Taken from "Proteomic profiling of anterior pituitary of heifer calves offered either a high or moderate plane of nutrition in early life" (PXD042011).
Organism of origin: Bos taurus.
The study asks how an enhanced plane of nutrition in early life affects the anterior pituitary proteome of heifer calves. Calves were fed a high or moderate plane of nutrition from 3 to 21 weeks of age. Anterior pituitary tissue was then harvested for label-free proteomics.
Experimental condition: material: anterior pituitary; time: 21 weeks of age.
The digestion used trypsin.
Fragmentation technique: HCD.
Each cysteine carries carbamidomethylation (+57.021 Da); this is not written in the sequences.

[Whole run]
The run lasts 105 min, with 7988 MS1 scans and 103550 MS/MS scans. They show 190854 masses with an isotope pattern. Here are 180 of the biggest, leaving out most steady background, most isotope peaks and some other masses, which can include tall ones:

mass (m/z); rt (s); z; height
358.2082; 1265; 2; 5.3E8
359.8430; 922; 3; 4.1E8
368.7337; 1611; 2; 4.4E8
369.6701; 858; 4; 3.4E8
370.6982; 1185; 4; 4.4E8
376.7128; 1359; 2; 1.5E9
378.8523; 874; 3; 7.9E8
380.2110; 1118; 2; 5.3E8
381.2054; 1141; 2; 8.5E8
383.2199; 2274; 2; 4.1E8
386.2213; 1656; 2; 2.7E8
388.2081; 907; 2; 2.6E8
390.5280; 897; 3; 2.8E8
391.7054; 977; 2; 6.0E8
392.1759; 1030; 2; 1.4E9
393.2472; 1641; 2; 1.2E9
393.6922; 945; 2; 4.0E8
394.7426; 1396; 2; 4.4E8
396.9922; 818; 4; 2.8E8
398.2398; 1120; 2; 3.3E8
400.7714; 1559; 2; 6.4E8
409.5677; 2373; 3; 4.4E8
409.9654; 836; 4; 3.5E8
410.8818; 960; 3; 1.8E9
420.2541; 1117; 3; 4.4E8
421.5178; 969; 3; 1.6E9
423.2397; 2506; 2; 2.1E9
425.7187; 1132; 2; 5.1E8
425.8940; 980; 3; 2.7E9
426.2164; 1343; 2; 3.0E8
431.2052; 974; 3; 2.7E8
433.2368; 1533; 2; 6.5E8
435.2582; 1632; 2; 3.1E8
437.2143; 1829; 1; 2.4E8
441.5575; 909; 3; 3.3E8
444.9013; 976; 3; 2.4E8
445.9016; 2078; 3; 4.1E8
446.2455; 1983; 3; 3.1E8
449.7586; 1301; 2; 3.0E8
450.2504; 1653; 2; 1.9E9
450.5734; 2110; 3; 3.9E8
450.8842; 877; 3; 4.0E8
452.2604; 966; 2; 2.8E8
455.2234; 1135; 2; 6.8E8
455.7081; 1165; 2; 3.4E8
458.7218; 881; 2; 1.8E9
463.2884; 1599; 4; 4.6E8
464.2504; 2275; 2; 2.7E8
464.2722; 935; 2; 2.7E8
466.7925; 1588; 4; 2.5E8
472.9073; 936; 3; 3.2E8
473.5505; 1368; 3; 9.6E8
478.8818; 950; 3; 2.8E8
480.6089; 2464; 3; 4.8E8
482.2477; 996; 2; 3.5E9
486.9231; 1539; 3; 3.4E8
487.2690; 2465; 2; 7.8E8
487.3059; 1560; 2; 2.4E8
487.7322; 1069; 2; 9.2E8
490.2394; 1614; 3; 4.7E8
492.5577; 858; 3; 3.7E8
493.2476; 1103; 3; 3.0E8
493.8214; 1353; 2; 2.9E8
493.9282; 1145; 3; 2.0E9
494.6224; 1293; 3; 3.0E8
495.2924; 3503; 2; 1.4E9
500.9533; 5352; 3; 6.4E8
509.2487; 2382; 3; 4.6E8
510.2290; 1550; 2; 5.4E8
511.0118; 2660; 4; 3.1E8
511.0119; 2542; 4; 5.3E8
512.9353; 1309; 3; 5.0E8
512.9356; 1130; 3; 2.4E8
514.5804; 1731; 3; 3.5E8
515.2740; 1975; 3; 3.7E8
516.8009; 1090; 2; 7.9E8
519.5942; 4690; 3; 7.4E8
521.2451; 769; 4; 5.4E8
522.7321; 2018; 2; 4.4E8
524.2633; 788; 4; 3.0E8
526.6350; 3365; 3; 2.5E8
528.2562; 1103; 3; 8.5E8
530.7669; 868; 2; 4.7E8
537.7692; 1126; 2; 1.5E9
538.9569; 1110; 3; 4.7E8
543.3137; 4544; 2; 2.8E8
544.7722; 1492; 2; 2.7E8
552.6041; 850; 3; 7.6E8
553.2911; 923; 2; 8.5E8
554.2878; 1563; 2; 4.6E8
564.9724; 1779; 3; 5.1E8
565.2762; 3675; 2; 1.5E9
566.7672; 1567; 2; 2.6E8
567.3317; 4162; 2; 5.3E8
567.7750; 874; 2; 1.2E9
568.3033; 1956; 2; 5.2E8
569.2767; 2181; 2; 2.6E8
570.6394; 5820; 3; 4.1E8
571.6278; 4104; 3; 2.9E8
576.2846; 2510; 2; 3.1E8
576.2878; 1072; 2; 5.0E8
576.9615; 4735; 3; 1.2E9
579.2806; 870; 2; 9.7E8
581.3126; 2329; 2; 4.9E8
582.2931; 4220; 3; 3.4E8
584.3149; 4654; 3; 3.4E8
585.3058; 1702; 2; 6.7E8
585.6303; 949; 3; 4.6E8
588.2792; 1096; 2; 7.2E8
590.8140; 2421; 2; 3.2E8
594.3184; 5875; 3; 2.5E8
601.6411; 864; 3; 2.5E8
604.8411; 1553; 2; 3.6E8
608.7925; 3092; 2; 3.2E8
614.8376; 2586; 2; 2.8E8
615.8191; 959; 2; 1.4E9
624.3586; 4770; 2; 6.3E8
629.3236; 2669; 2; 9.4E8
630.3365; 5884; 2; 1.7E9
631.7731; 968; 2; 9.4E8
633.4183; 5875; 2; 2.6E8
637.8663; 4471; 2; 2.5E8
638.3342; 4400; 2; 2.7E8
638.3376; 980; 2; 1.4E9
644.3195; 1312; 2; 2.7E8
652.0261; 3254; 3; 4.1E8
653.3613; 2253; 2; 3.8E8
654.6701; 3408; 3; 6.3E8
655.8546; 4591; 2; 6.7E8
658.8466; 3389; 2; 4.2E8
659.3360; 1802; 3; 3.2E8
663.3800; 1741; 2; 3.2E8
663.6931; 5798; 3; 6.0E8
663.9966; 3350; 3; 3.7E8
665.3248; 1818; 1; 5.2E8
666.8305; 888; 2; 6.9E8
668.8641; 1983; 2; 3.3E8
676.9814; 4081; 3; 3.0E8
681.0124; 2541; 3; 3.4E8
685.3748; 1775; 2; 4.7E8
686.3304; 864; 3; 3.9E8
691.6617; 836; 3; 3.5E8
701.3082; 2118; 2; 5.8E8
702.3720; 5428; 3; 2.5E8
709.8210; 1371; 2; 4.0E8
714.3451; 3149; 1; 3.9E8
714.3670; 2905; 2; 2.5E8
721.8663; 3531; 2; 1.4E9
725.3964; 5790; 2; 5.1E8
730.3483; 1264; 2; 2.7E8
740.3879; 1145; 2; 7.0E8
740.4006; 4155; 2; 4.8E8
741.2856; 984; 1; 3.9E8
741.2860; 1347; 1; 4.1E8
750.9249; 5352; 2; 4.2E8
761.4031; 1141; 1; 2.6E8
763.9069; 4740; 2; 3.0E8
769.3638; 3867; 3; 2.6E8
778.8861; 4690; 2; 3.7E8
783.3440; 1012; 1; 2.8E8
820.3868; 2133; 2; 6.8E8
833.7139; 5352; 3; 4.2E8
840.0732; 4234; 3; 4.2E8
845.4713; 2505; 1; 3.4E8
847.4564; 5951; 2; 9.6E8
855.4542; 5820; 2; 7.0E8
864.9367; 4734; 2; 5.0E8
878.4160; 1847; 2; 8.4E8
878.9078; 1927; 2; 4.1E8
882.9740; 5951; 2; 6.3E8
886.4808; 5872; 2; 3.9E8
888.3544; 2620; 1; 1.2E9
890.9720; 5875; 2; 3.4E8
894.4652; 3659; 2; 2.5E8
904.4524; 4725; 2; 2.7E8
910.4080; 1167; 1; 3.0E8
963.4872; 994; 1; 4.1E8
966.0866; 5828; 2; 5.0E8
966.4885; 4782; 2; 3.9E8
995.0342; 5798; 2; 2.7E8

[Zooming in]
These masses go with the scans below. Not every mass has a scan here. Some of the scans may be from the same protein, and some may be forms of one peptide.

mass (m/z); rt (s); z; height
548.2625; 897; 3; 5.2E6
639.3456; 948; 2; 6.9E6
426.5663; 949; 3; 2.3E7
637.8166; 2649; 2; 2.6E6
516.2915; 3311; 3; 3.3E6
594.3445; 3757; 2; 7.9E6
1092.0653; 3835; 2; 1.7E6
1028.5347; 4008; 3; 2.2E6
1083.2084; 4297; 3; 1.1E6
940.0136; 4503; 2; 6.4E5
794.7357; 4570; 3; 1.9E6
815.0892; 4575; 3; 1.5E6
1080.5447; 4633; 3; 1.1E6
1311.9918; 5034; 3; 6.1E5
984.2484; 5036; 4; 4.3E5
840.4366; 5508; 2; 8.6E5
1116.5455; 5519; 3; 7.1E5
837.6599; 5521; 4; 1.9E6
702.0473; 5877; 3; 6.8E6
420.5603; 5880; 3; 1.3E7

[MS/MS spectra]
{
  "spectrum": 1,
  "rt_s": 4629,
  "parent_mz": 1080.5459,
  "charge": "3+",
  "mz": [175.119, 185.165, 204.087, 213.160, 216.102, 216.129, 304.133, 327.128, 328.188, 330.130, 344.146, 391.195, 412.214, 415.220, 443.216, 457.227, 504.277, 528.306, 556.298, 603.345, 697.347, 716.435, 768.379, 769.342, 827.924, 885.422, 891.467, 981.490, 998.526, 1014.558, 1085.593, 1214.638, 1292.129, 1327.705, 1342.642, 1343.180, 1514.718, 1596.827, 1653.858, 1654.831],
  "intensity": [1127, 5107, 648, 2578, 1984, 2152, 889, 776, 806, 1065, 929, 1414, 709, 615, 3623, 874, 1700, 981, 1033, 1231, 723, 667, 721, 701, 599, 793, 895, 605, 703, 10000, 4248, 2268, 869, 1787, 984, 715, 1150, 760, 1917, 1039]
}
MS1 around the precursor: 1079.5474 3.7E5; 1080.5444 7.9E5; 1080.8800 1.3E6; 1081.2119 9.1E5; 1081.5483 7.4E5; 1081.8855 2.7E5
What it could be:
  IVDDLTNNLCNSVKGPGDLEAPSNLVLSER (confidence 0.99)
Protein: Collagen alpha-1(XII) chain (COL12A1, F1N401)
Fragment assignments: y(9) (1014.558); a(2) (185.165); y(10) (1085.593); b(4) (443.216); b(2) (213.160); y(11) (1214.638); y(16) (1653.858); y(12) (1327.705); y(4) (504.277); y(3) (391.195); y(5) (603.345); y(1) (175.119); int VDD (330.130); b(5) (556.298); a(5) (528.306); int DDL (344.146); y(17)++ (891.467); y(24)++ (1292.129); b(3) (328.188); b(8) (885.422); int GPGD (327.128); y(15) (1596.827); b(9) (998.526); y(6) (716.435); a(4) (415.220); b(9)-NH3 (981.490)

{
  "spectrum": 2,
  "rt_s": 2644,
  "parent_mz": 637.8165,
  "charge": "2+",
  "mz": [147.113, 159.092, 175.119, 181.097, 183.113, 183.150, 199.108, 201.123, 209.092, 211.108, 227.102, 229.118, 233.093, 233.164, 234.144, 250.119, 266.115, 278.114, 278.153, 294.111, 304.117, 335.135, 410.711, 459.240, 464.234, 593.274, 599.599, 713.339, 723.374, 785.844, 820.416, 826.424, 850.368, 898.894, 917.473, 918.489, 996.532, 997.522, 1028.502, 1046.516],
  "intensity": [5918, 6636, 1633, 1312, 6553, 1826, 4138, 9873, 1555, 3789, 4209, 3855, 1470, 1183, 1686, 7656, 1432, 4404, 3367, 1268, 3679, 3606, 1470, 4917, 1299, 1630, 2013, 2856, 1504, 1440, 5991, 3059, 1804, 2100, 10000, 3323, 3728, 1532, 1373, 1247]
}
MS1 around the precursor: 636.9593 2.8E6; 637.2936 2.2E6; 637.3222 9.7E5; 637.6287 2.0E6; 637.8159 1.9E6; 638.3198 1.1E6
What it could be:
  EVEPPSDLNFK (confidence 0.99)
Protein: Collagen alpha-1(XII) chain (COL12A1, F1N401)
Fragment assignments: y(8) (917.473); a(2) (201.123); y(7) (820.416); y(1) (147.113); y(8)++ (459.240); b(2) (229.118); b(2)-H2O (211.108); y(7)++ (410.711); y(9)-H2O (1028.502); y(9) (1046.516)

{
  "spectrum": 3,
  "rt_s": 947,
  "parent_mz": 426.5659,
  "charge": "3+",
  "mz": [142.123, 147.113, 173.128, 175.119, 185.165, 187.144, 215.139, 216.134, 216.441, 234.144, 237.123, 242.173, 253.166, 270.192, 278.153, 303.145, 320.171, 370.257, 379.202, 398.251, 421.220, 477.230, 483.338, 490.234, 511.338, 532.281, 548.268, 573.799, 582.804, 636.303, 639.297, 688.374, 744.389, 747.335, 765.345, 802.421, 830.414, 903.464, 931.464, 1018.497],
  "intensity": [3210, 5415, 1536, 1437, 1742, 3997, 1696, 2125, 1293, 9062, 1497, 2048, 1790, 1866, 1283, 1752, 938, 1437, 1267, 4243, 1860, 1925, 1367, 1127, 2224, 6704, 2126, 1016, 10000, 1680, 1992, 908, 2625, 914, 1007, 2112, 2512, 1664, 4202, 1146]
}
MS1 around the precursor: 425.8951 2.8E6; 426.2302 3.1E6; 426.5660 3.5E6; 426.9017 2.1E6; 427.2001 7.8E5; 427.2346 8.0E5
What it could be:
  ITYRPVAGGESK (confidence 0.99)
Protein: Collagen alpha-1(XII) chain (COL12A1, F1N401)
Fragment assignments: y(11)++ (582.804); y(2) (234.144); y(10)++ (532.281); y(1) (147.113); a(2) (187.144); y(8) (744.389); y(6) (548.268); y(2)-H2O (216.134); y(5) (477.230); int TYR (421.220); b(2) (215.139); y(11)-H2O++ (573.799); int YR (320.171)

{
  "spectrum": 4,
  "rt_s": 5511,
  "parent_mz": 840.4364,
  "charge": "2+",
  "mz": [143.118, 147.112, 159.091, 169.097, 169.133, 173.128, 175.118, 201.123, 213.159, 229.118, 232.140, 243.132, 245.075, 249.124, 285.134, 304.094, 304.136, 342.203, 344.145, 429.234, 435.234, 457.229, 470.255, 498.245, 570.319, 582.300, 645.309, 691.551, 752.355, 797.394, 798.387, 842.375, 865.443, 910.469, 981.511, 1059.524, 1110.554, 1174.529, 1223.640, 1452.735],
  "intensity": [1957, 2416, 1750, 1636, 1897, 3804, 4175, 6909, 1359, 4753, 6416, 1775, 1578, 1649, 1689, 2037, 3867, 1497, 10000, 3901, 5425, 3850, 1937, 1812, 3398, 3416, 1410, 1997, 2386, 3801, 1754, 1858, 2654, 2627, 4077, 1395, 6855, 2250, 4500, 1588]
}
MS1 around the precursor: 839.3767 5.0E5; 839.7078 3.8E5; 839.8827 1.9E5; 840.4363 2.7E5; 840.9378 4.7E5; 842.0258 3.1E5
What it could be:
  VEDIIEAINTFPYR (confidence 0.99)
Protein: Collagen alpha-1(XII) chain (COL12A1, F1N401)
Fragment assignments: b(3) (344.145); a(2) (201.123); y(9) (1110.554); y(3) (435.234); b(2) (229.118); y(10) (1223.640); y(1) (175.118); y(8) (981.511); a(4) (429.234); b(4) (457.229); y(6) (797.394); y(4) (582.300); b(5) (570.319); y(7) (910.469); int IE (243.132); int TF (249.124); int ED (245.075); int DII (342.203)

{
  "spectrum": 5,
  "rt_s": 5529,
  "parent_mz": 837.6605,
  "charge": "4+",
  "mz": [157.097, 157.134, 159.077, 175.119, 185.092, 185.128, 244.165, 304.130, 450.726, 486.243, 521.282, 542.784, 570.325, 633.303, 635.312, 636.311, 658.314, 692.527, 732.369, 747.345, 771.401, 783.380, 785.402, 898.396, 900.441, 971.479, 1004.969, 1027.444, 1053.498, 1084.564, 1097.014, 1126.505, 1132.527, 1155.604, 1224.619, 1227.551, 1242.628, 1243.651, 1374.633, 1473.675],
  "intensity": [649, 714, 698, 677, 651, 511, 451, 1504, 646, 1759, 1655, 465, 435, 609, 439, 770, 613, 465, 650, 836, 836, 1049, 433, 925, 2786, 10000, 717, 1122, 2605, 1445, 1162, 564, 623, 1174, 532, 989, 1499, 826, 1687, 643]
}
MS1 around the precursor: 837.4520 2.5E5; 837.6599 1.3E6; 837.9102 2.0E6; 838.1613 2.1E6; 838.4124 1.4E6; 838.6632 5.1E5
What it could be:
  DAVRSELEAIASPPAETHVFTVEDFDAFQR (confidence 0.99)
Protein: Collagen alpha-1(XII) chain (COL12A1, F1N401)
Fragment assignments: b(9) (971.479); b(8) (900.441); y(18)++ (1053.498); b(9)++ (486.243); y(11) (1374.633); y(4) (521.282); b(12) (1242.628); b(10) (1084.564); b(11) (1155.604); y(19)++ (1097.014); y(8) (1027.444); y(6) (783.380); y(10) (1227.551); y(7) (898.396); b(7) (771.401); y(5) (636.311); y(17)++ (1004.969); int AI-CO (157.134); a(2) (159.077); y(1) (175.119); int SP (185.092); int SP-CO (157.097); b(8)++ (450.726); y(20)++ (1132.527); b(6) (658.314); int PPAETH (633.303); y(9) (1126.505); int AI (185.128); b(10)++ (542.784); int PAETHV (635.312)

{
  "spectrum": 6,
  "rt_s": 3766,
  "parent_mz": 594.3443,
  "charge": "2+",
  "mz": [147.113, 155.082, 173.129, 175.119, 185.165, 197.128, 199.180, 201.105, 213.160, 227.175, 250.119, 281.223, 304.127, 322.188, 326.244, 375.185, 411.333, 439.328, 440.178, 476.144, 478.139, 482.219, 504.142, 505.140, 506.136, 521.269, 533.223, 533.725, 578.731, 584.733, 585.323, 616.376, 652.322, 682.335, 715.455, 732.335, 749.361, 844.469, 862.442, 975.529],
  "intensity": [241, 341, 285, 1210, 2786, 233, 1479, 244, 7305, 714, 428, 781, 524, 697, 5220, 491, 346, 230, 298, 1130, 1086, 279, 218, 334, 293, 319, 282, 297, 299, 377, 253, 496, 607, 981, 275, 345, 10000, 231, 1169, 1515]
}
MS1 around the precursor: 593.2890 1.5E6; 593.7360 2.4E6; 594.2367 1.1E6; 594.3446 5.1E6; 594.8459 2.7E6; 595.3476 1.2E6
What it could be:
  VLLIPMTTGSR (confidence 0.99)
Protein: Collagen alpha-1(XII) chain (COL12A1, F1N401)
Fragment assignments: y(7) (749.361); b(2) (213.160); b(3) (326.244); a(2) (185.165); y(9) (975.529); int LL-CO (199.180); y(1) (175.119); y(8) (862.442); int LL (227.175); y(7)++ (375.185); a(4) (411.333); y(7)-NH3 (732.335); y(5) (521.269); b(4) (439.328)

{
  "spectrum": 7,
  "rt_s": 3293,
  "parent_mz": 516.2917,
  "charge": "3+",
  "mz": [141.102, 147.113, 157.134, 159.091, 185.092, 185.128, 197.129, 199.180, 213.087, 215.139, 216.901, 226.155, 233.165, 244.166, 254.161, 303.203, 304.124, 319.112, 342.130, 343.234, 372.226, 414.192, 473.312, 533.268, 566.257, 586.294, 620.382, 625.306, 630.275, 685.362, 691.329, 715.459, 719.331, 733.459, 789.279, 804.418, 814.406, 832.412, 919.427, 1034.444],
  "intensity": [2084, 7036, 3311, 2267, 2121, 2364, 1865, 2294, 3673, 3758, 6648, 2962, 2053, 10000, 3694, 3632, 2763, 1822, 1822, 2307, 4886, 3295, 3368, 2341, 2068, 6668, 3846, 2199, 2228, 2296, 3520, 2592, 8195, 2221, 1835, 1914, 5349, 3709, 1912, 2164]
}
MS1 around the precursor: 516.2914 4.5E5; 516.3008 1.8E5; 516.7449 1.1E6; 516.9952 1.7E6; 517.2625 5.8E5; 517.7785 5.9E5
What it could be:
  LRNSDVEIFAVGVK (confidence 0.99)
Protein: Collagen alpha-1(XII) chain (COL12A1, F1N401)
Fragment assignments: y(1) (147.113); b(5) (586.294); b(7) (814.406); y(6) (620.382); y(3) (303.203); y(5) (473.312); b(6) (685.362); y(7) (733.459)

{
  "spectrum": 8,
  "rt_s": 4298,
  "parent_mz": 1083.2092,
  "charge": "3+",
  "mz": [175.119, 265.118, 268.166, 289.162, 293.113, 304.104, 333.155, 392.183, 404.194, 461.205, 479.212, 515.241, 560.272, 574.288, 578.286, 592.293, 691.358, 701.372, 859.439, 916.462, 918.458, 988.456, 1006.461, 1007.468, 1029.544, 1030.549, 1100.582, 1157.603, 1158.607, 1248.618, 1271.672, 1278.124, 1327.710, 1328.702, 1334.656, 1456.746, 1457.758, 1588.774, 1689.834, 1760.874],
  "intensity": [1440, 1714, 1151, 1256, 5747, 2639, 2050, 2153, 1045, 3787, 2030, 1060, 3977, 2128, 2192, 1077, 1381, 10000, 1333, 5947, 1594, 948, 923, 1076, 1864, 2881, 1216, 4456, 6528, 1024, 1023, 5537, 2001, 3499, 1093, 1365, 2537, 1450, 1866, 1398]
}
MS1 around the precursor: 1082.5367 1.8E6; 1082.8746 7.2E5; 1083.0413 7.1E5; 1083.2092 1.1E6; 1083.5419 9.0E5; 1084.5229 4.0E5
What it could be:
  YEVSVIPEYVSGPGSPLTGNAATEEVRGNPR picked at isotope +2 (confidence 0.60)
Protein: Collagen alpha-1(XII) chain (COL12A1, F1N401), if the peptide is right
Fragment assignments: b(2) (293.113); y(25)++ (1278.124); b(5)-H2O (560.272); b(4)-H2O (461.205); b(5) (578.286); b(3) (392.183); b(4) (479.212); a(2) (265.118); y(1) (175.119); b(6) (691.358); y(26)++ (1334.656); b(11)-H2O (1248.618)

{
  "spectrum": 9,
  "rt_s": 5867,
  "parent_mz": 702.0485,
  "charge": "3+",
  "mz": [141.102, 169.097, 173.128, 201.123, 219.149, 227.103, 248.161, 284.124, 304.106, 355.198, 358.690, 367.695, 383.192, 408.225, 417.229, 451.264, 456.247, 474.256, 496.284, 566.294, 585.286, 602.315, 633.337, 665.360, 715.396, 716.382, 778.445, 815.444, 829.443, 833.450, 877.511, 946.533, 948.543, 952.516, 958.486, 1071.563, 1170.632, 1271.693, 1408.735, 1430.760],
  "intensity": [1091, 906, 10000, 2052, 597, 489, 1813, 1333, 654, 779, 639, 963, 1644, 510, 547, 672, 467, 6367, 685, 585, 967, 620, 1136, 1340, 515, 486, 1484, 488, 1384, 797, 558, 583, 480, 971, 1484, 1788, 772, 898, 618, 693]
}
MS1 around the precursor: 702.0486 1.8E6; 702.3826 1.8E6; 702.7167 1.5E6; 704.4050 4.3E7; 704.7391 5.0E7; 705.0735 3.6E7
What it could be:
  SLPADVIHTVIENLQPETK (confidence 0.99)
Protein: Collagen alpha-1(XII) chain (COL12A1, F1N401)
Fragment assignments: a(2) (173.128); y(4) (474.256); b(2) (201.123); y(2) (248.161); y(9) (1071.563); int PADV (383.192); y(8) (958.486); y(7) (829.443); int PAD (284.124); int PADVIH (633.337); int PA-CO (141.102); y(17)++ (952.516); y(5)-NH3 (585.286); int PA (169.097); y(11) (1271.693); b(8) (833.450); y(10) (1170.632); int VIHT (451.264); y(5) (602.315); y(12) (1408.735); b(8)++ (417.229); y(6) (715.396); b(8)-H2O++ (408.225); int PE (227.103); b(8)-H2O (815.444); y(4)-H2O (456.247)

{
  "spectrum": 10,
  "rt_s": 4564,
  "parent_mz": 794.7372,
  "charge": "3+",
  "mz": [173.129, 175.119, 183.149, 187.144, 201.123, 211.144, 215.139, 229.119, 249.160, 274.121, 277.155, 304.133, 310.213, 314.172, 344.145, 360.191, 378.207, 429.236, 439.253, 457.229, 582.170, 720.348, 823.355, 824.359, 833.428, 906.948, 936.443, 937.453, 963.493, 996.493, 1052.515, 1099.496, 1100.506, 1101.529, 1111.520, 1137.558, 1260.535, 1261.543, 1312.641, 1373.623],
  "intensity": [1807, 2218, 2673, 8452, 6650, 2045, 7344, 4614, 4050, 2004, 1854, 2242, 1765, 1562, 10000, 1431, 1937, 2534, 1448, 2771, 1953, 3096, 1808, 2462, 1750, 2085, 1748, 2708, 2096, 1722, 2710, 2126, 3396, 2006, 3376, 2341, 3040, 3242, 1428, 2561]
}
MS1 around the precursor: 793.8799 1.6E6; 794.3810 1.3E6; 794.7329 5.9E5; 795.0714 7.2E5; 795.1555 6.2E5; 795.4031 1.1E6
Compared with scan 4, this peptide measures about 702.33 Da heavier. Recurring here: scan 4's b(2), b(3) and b(4). Shifted by that mass: that scan's y(3) to 1137.558 (y(11) here).
What it could be:
  VEDIIEAINTFPYRGGSTNTGK (confidence 0.60)
Protein: Collagen alpha-1(XII) chain (COL12A1, F1N401), if the peptide is right
Fragment assignments: b(3) (344.145); a(2) (201.123); b(2) (229.119); b(4) (457.229); a(4) (429.236); y(11) (1137.558); y(18)++ (963.493); y(17)++ (906.948); y(16)-H2O++ (833.428); int IEA (314.172)

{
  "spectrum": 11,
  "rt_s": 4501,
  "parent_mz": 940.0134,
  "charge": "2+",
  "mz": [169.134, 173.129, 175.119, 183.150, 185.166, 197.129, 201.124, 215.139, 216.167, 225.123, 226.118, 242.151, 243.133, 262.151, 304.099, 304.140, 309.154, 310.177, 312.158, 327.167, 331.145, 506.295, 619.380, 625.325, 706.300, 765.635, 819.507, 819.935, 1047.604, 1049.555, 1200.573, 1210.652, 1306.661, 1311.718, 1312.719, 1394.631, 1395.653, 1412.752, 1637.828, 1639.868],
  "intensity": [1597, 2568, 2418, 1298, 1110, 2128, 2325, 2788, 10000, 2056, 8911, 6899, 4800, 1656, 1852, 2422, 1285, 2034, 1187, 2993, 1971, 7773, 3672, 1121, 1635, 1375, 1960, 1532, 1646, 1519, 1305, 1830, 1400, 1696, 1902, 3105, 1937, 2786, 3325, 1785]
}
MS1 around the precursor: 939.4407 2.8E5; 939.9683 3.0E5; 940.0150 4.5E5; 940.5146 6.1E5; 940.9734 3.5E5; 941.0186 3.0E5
What it could be:
  LQPQTTYDITVLPVYK (confidence 0.99)
Protein: Collagen alpha-1(XII) chain (COL12A1, F1N401)
Fragment assignments: y(4) (506.295); b(2) (242.151); y(5) (619.380); int PQT (327.167); y(12) (1412.752); b(2)-NH3 (225.123); y(2) (310.177); y(7) (819.507); y(11) 13C (1312.719); y(10) (1210.652); y(11) (1311.718); y(9) (1047.604); int PQTTYD (706.300); int PQT-H2O (309.154)

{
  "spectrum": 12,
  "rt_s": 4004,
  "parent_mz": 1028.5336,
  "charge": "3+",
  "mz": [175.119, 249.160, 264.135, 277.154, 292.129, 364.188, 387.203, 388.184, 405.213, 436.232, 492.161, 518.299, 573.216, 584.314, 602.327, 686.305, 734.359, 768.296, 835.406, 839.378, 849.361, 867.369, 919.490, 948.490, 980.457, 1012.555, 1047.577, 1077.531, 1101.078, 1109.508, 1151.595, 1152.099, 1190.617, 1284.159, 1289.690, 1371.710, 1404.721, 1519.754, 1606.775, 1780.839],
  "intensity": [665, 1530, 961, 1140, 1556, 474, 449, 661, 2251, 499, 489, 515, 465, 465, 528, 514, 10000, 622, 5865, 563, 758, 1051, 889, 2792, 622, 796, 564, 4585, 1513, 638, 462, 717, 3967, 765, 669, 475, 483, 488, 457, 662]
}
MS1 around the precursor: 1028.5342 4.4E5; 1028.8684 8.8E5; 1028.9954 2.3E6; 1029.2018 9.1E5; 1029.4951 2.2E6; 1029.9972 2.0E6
What it could be:
  QYLITYTPVAGGDTQEVTVKGDTASTVLR (confidence 0.90)
Protein: Collagen alpha-1(XII) chain (COL12A1, F1N401)
Fragment assignments: b(11)-NH3 (1190.617); b(3) (405.213); b(2) (292.129); y(22)++ (1101.078); a(2) (264.135); y(9) (919.490); y(23)++ 13C (1152.099); y(1) (175.119); b(3)-NH3 (388.184); y(10) (1047.577); b(5)-NH3 (602.327); b(4) (518.299); y(23)++ (1151.595); b(3)-H2O (387.203)

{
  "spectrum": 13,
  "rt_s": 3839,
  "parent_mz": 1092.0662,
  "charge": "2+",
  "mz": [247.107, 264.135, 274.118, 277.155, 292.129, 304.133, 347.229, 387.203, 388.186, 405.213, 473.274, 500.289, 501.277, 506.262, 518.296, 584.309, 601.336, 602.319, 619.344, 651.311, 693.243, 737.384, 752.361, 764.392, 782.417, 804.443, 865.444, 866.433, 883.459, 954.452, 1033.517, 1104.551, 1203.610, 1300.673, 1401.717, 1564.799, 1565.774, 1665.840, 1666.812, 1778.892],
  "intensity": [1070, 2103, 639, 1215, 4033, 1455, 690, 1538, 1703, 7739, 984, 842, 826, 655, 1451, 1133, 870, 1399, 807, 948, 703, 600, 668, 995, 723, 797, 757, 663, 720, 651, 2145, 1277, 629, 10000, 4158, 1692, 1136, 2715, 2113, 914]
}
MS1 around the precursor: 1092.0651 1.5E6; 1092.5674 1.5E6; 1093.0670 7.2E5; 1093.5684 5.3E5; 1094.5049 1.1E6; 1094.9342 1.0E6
Relative to scan 12, the neutral mass is about 900.46 Da lighter. Recurring here: scan 12's b(2), b(3) and b(4).
What it could be:
  QYLITYTPVAGGDTQEVTVK (confidence 0.99)
Protein: Collagen alpha-1(XII) chain (COL12A1, F1N401)
Fragment assignments: y(13) (1300.673); b(3) (405.213); y(14) (1401.717); b(2) (292.129); y(16) (1665.840); y(10) (1033.517); a(2) (264.135); b(3)-NH3 (388.186); y(15) (1564.799); b(3)-H2O (387.203); b(4) (518.296); y(12)++ (602.319); y(11) (1104.551); int YL (277.155); b(6)-H2O (764.392); y(17) (1778.892); b(5)-H2O (601.336); b(4)-H2O (500.289); b(4)-NH3 (501.277); b(5) (619.344); y(7) (804.443); b(7)-H2O (865.444); b(6) (782.417); b(7) (883.459); y(3) (347.229); b(7)-NH3 (866.433); b(2)-H2O (274.118); y(12) (1203.610)

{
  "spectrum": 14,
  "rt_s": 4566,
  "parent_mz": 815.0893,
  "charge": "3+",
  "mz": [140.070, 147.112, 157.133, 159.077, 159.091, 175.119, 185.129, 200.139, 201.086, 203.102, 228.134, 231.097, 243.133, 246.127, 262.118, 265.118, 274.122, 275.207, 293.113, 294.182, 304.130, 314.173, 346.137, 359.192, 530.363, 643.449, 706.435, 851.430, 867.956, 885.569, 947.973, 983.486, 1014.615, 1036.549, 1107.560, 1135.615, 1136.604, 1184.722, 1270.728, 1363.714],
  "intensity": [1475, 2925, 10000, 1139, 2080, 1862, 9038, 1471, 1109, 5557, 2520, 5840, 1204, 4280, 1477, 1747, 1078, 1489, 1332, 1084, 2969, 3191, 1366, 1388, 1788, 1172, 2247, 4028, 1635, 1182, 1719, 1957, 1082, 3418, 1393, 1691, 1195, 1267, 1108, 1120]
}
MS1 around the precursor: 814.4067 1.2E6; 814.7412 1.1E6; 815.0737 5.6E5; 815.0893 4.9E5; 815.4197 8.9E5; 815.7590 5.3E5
What it could be:
  TEFNLNQYYQQEELLAAIKK (confidence 0.90)
Protein: Collagen alpha-1(XII) chain (COL12A1, F1N401)
Fragment assignments: b(2) (231.097); a(2) (203.102); y(1) (147.112); y(5) (530.363); y(2) (275.207); y(8) (885.569); y(6) (643.449); y(11) (1270.728); y(9) (1014.615)

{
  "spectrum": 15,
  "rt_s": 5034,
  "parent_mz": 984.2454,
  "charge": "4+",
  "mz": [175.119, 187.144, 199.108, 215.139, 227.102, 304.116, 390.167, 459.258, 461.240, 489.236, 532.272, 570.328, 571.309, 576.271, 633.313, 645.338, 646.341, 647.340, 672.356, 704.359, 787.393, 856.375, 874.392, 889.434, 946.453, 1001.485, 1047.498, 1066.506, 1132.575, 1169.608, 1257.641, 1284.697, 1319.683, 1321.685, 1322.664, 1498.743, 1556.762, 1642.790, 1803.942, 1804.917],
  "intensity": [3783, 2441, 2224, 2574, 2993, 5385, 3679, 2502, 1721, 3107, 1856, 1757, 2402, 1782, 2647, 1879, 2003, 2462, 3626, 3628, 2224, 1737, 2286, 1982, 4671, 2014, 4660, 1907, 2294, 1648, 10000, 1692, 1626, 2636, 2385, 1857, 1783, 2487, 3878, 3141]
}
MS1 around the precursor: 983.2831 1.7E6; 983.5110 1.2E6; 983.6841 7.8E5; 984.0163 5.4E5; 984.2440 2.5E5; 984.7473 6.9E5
What it could be:
  TLENLTPDTKYEVSVIPEYVSGPGSPLTGNAATEEVR (confidence 0.90)
Protein: Collagen alpha-1(XII) chain (COL12A1, F1N401)
Fragment assignments: y(12) (1257.641); y(9) (946.453); y(10) (1047.498); b(16) (1803.942); y(1) (175.119); int PEY (390.167); y(6) (704.359); b(6) (672.356); int PEYV (489.236); int PE (227.102); y(5) (633.313); b(2) (215.139); y(17) (1642.790); a(2) (187.144); b(5) (571.309); int TP (199.108); b(14)-H2O++ (787.393); y(8) (889.434); y(15) (1498.743); y(4) (532.272)

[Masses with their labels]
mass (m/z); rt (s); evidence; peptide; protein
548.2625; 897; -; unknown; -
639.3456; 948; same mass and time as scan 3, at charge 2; ITYRPVAGGESK; COL12A1
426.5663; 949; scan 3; ITYRPVAGGESK; COL12A1
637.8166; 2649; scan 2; EVEPPSDLNFK; COL12A1
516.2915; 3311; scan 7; LRNSDVEIFAVGVK; COL12A1
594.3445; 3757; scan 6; VLLIPMTTGSR; COL12A1
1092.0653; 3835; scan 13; QYLITYTPVAGGDTQEVTVK; COL12A1
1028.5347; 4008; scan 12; QYLITYTPVAGGDTQEVTVKGDTASTVLR; COL12A1
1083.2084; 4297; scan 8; YEVSVIPEYVSGPGSPLTGNAATEEVRGNPR picked at isotope +2 (uncertain); COL12A1, if the peptide is right
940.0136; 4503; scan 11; LQPQTTYDITVLPVYK; COL12A1
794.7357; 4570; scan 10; VEDIIEAINTFPYRGGSTNTGK (uncertain); COL12A1, if the peptide is right
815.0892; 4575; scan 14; TEFNLNQYYQQEELLAAIKK; COL12A1
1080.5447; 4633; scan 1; IVDDLTNNLCNSVKGPGDLEAPSNLVLSER; COL12A1
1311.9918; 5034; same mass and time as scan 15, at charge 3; TLENLTPDTKYEVSVIPEYVSGPGSPLTGNAATEEVR; COL12A1
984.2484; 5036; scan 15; TLENLTPDTKYEVSVIPEYVSGPGSPLTGNAATEEVR; COL12A1
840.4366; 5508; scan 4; VEDIIEAINTFPYR; COL12A1
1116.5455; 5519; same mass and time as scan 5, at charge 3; DAVRSELEAIASPPAETHVFTVEDFDAFQR; COL12A1
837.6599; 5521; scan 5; DAVRSELEAIASPPAETHVFTVEDFDAFQR; COL12A1
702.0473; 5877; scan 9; SLPADVIHTVIENLQPETK; COL12A1
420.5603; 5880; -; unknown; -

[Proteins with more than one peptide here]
- Scans 1, 2, 3, 4, 5, 6, 7, 9, 11, 12, 13, 14 and 15: 13 peptides of Collagen alpha-1(XII) chain (COL12A1, F1N401). These scans cover residues 24-34, 190-209, 366-376, 500-513, 564-607, 755-766, 778-814, 843-871, 952-970, 1055-1070 and 1367-1396 of its 3065 residues. Scans 8 and 10 may belong here too.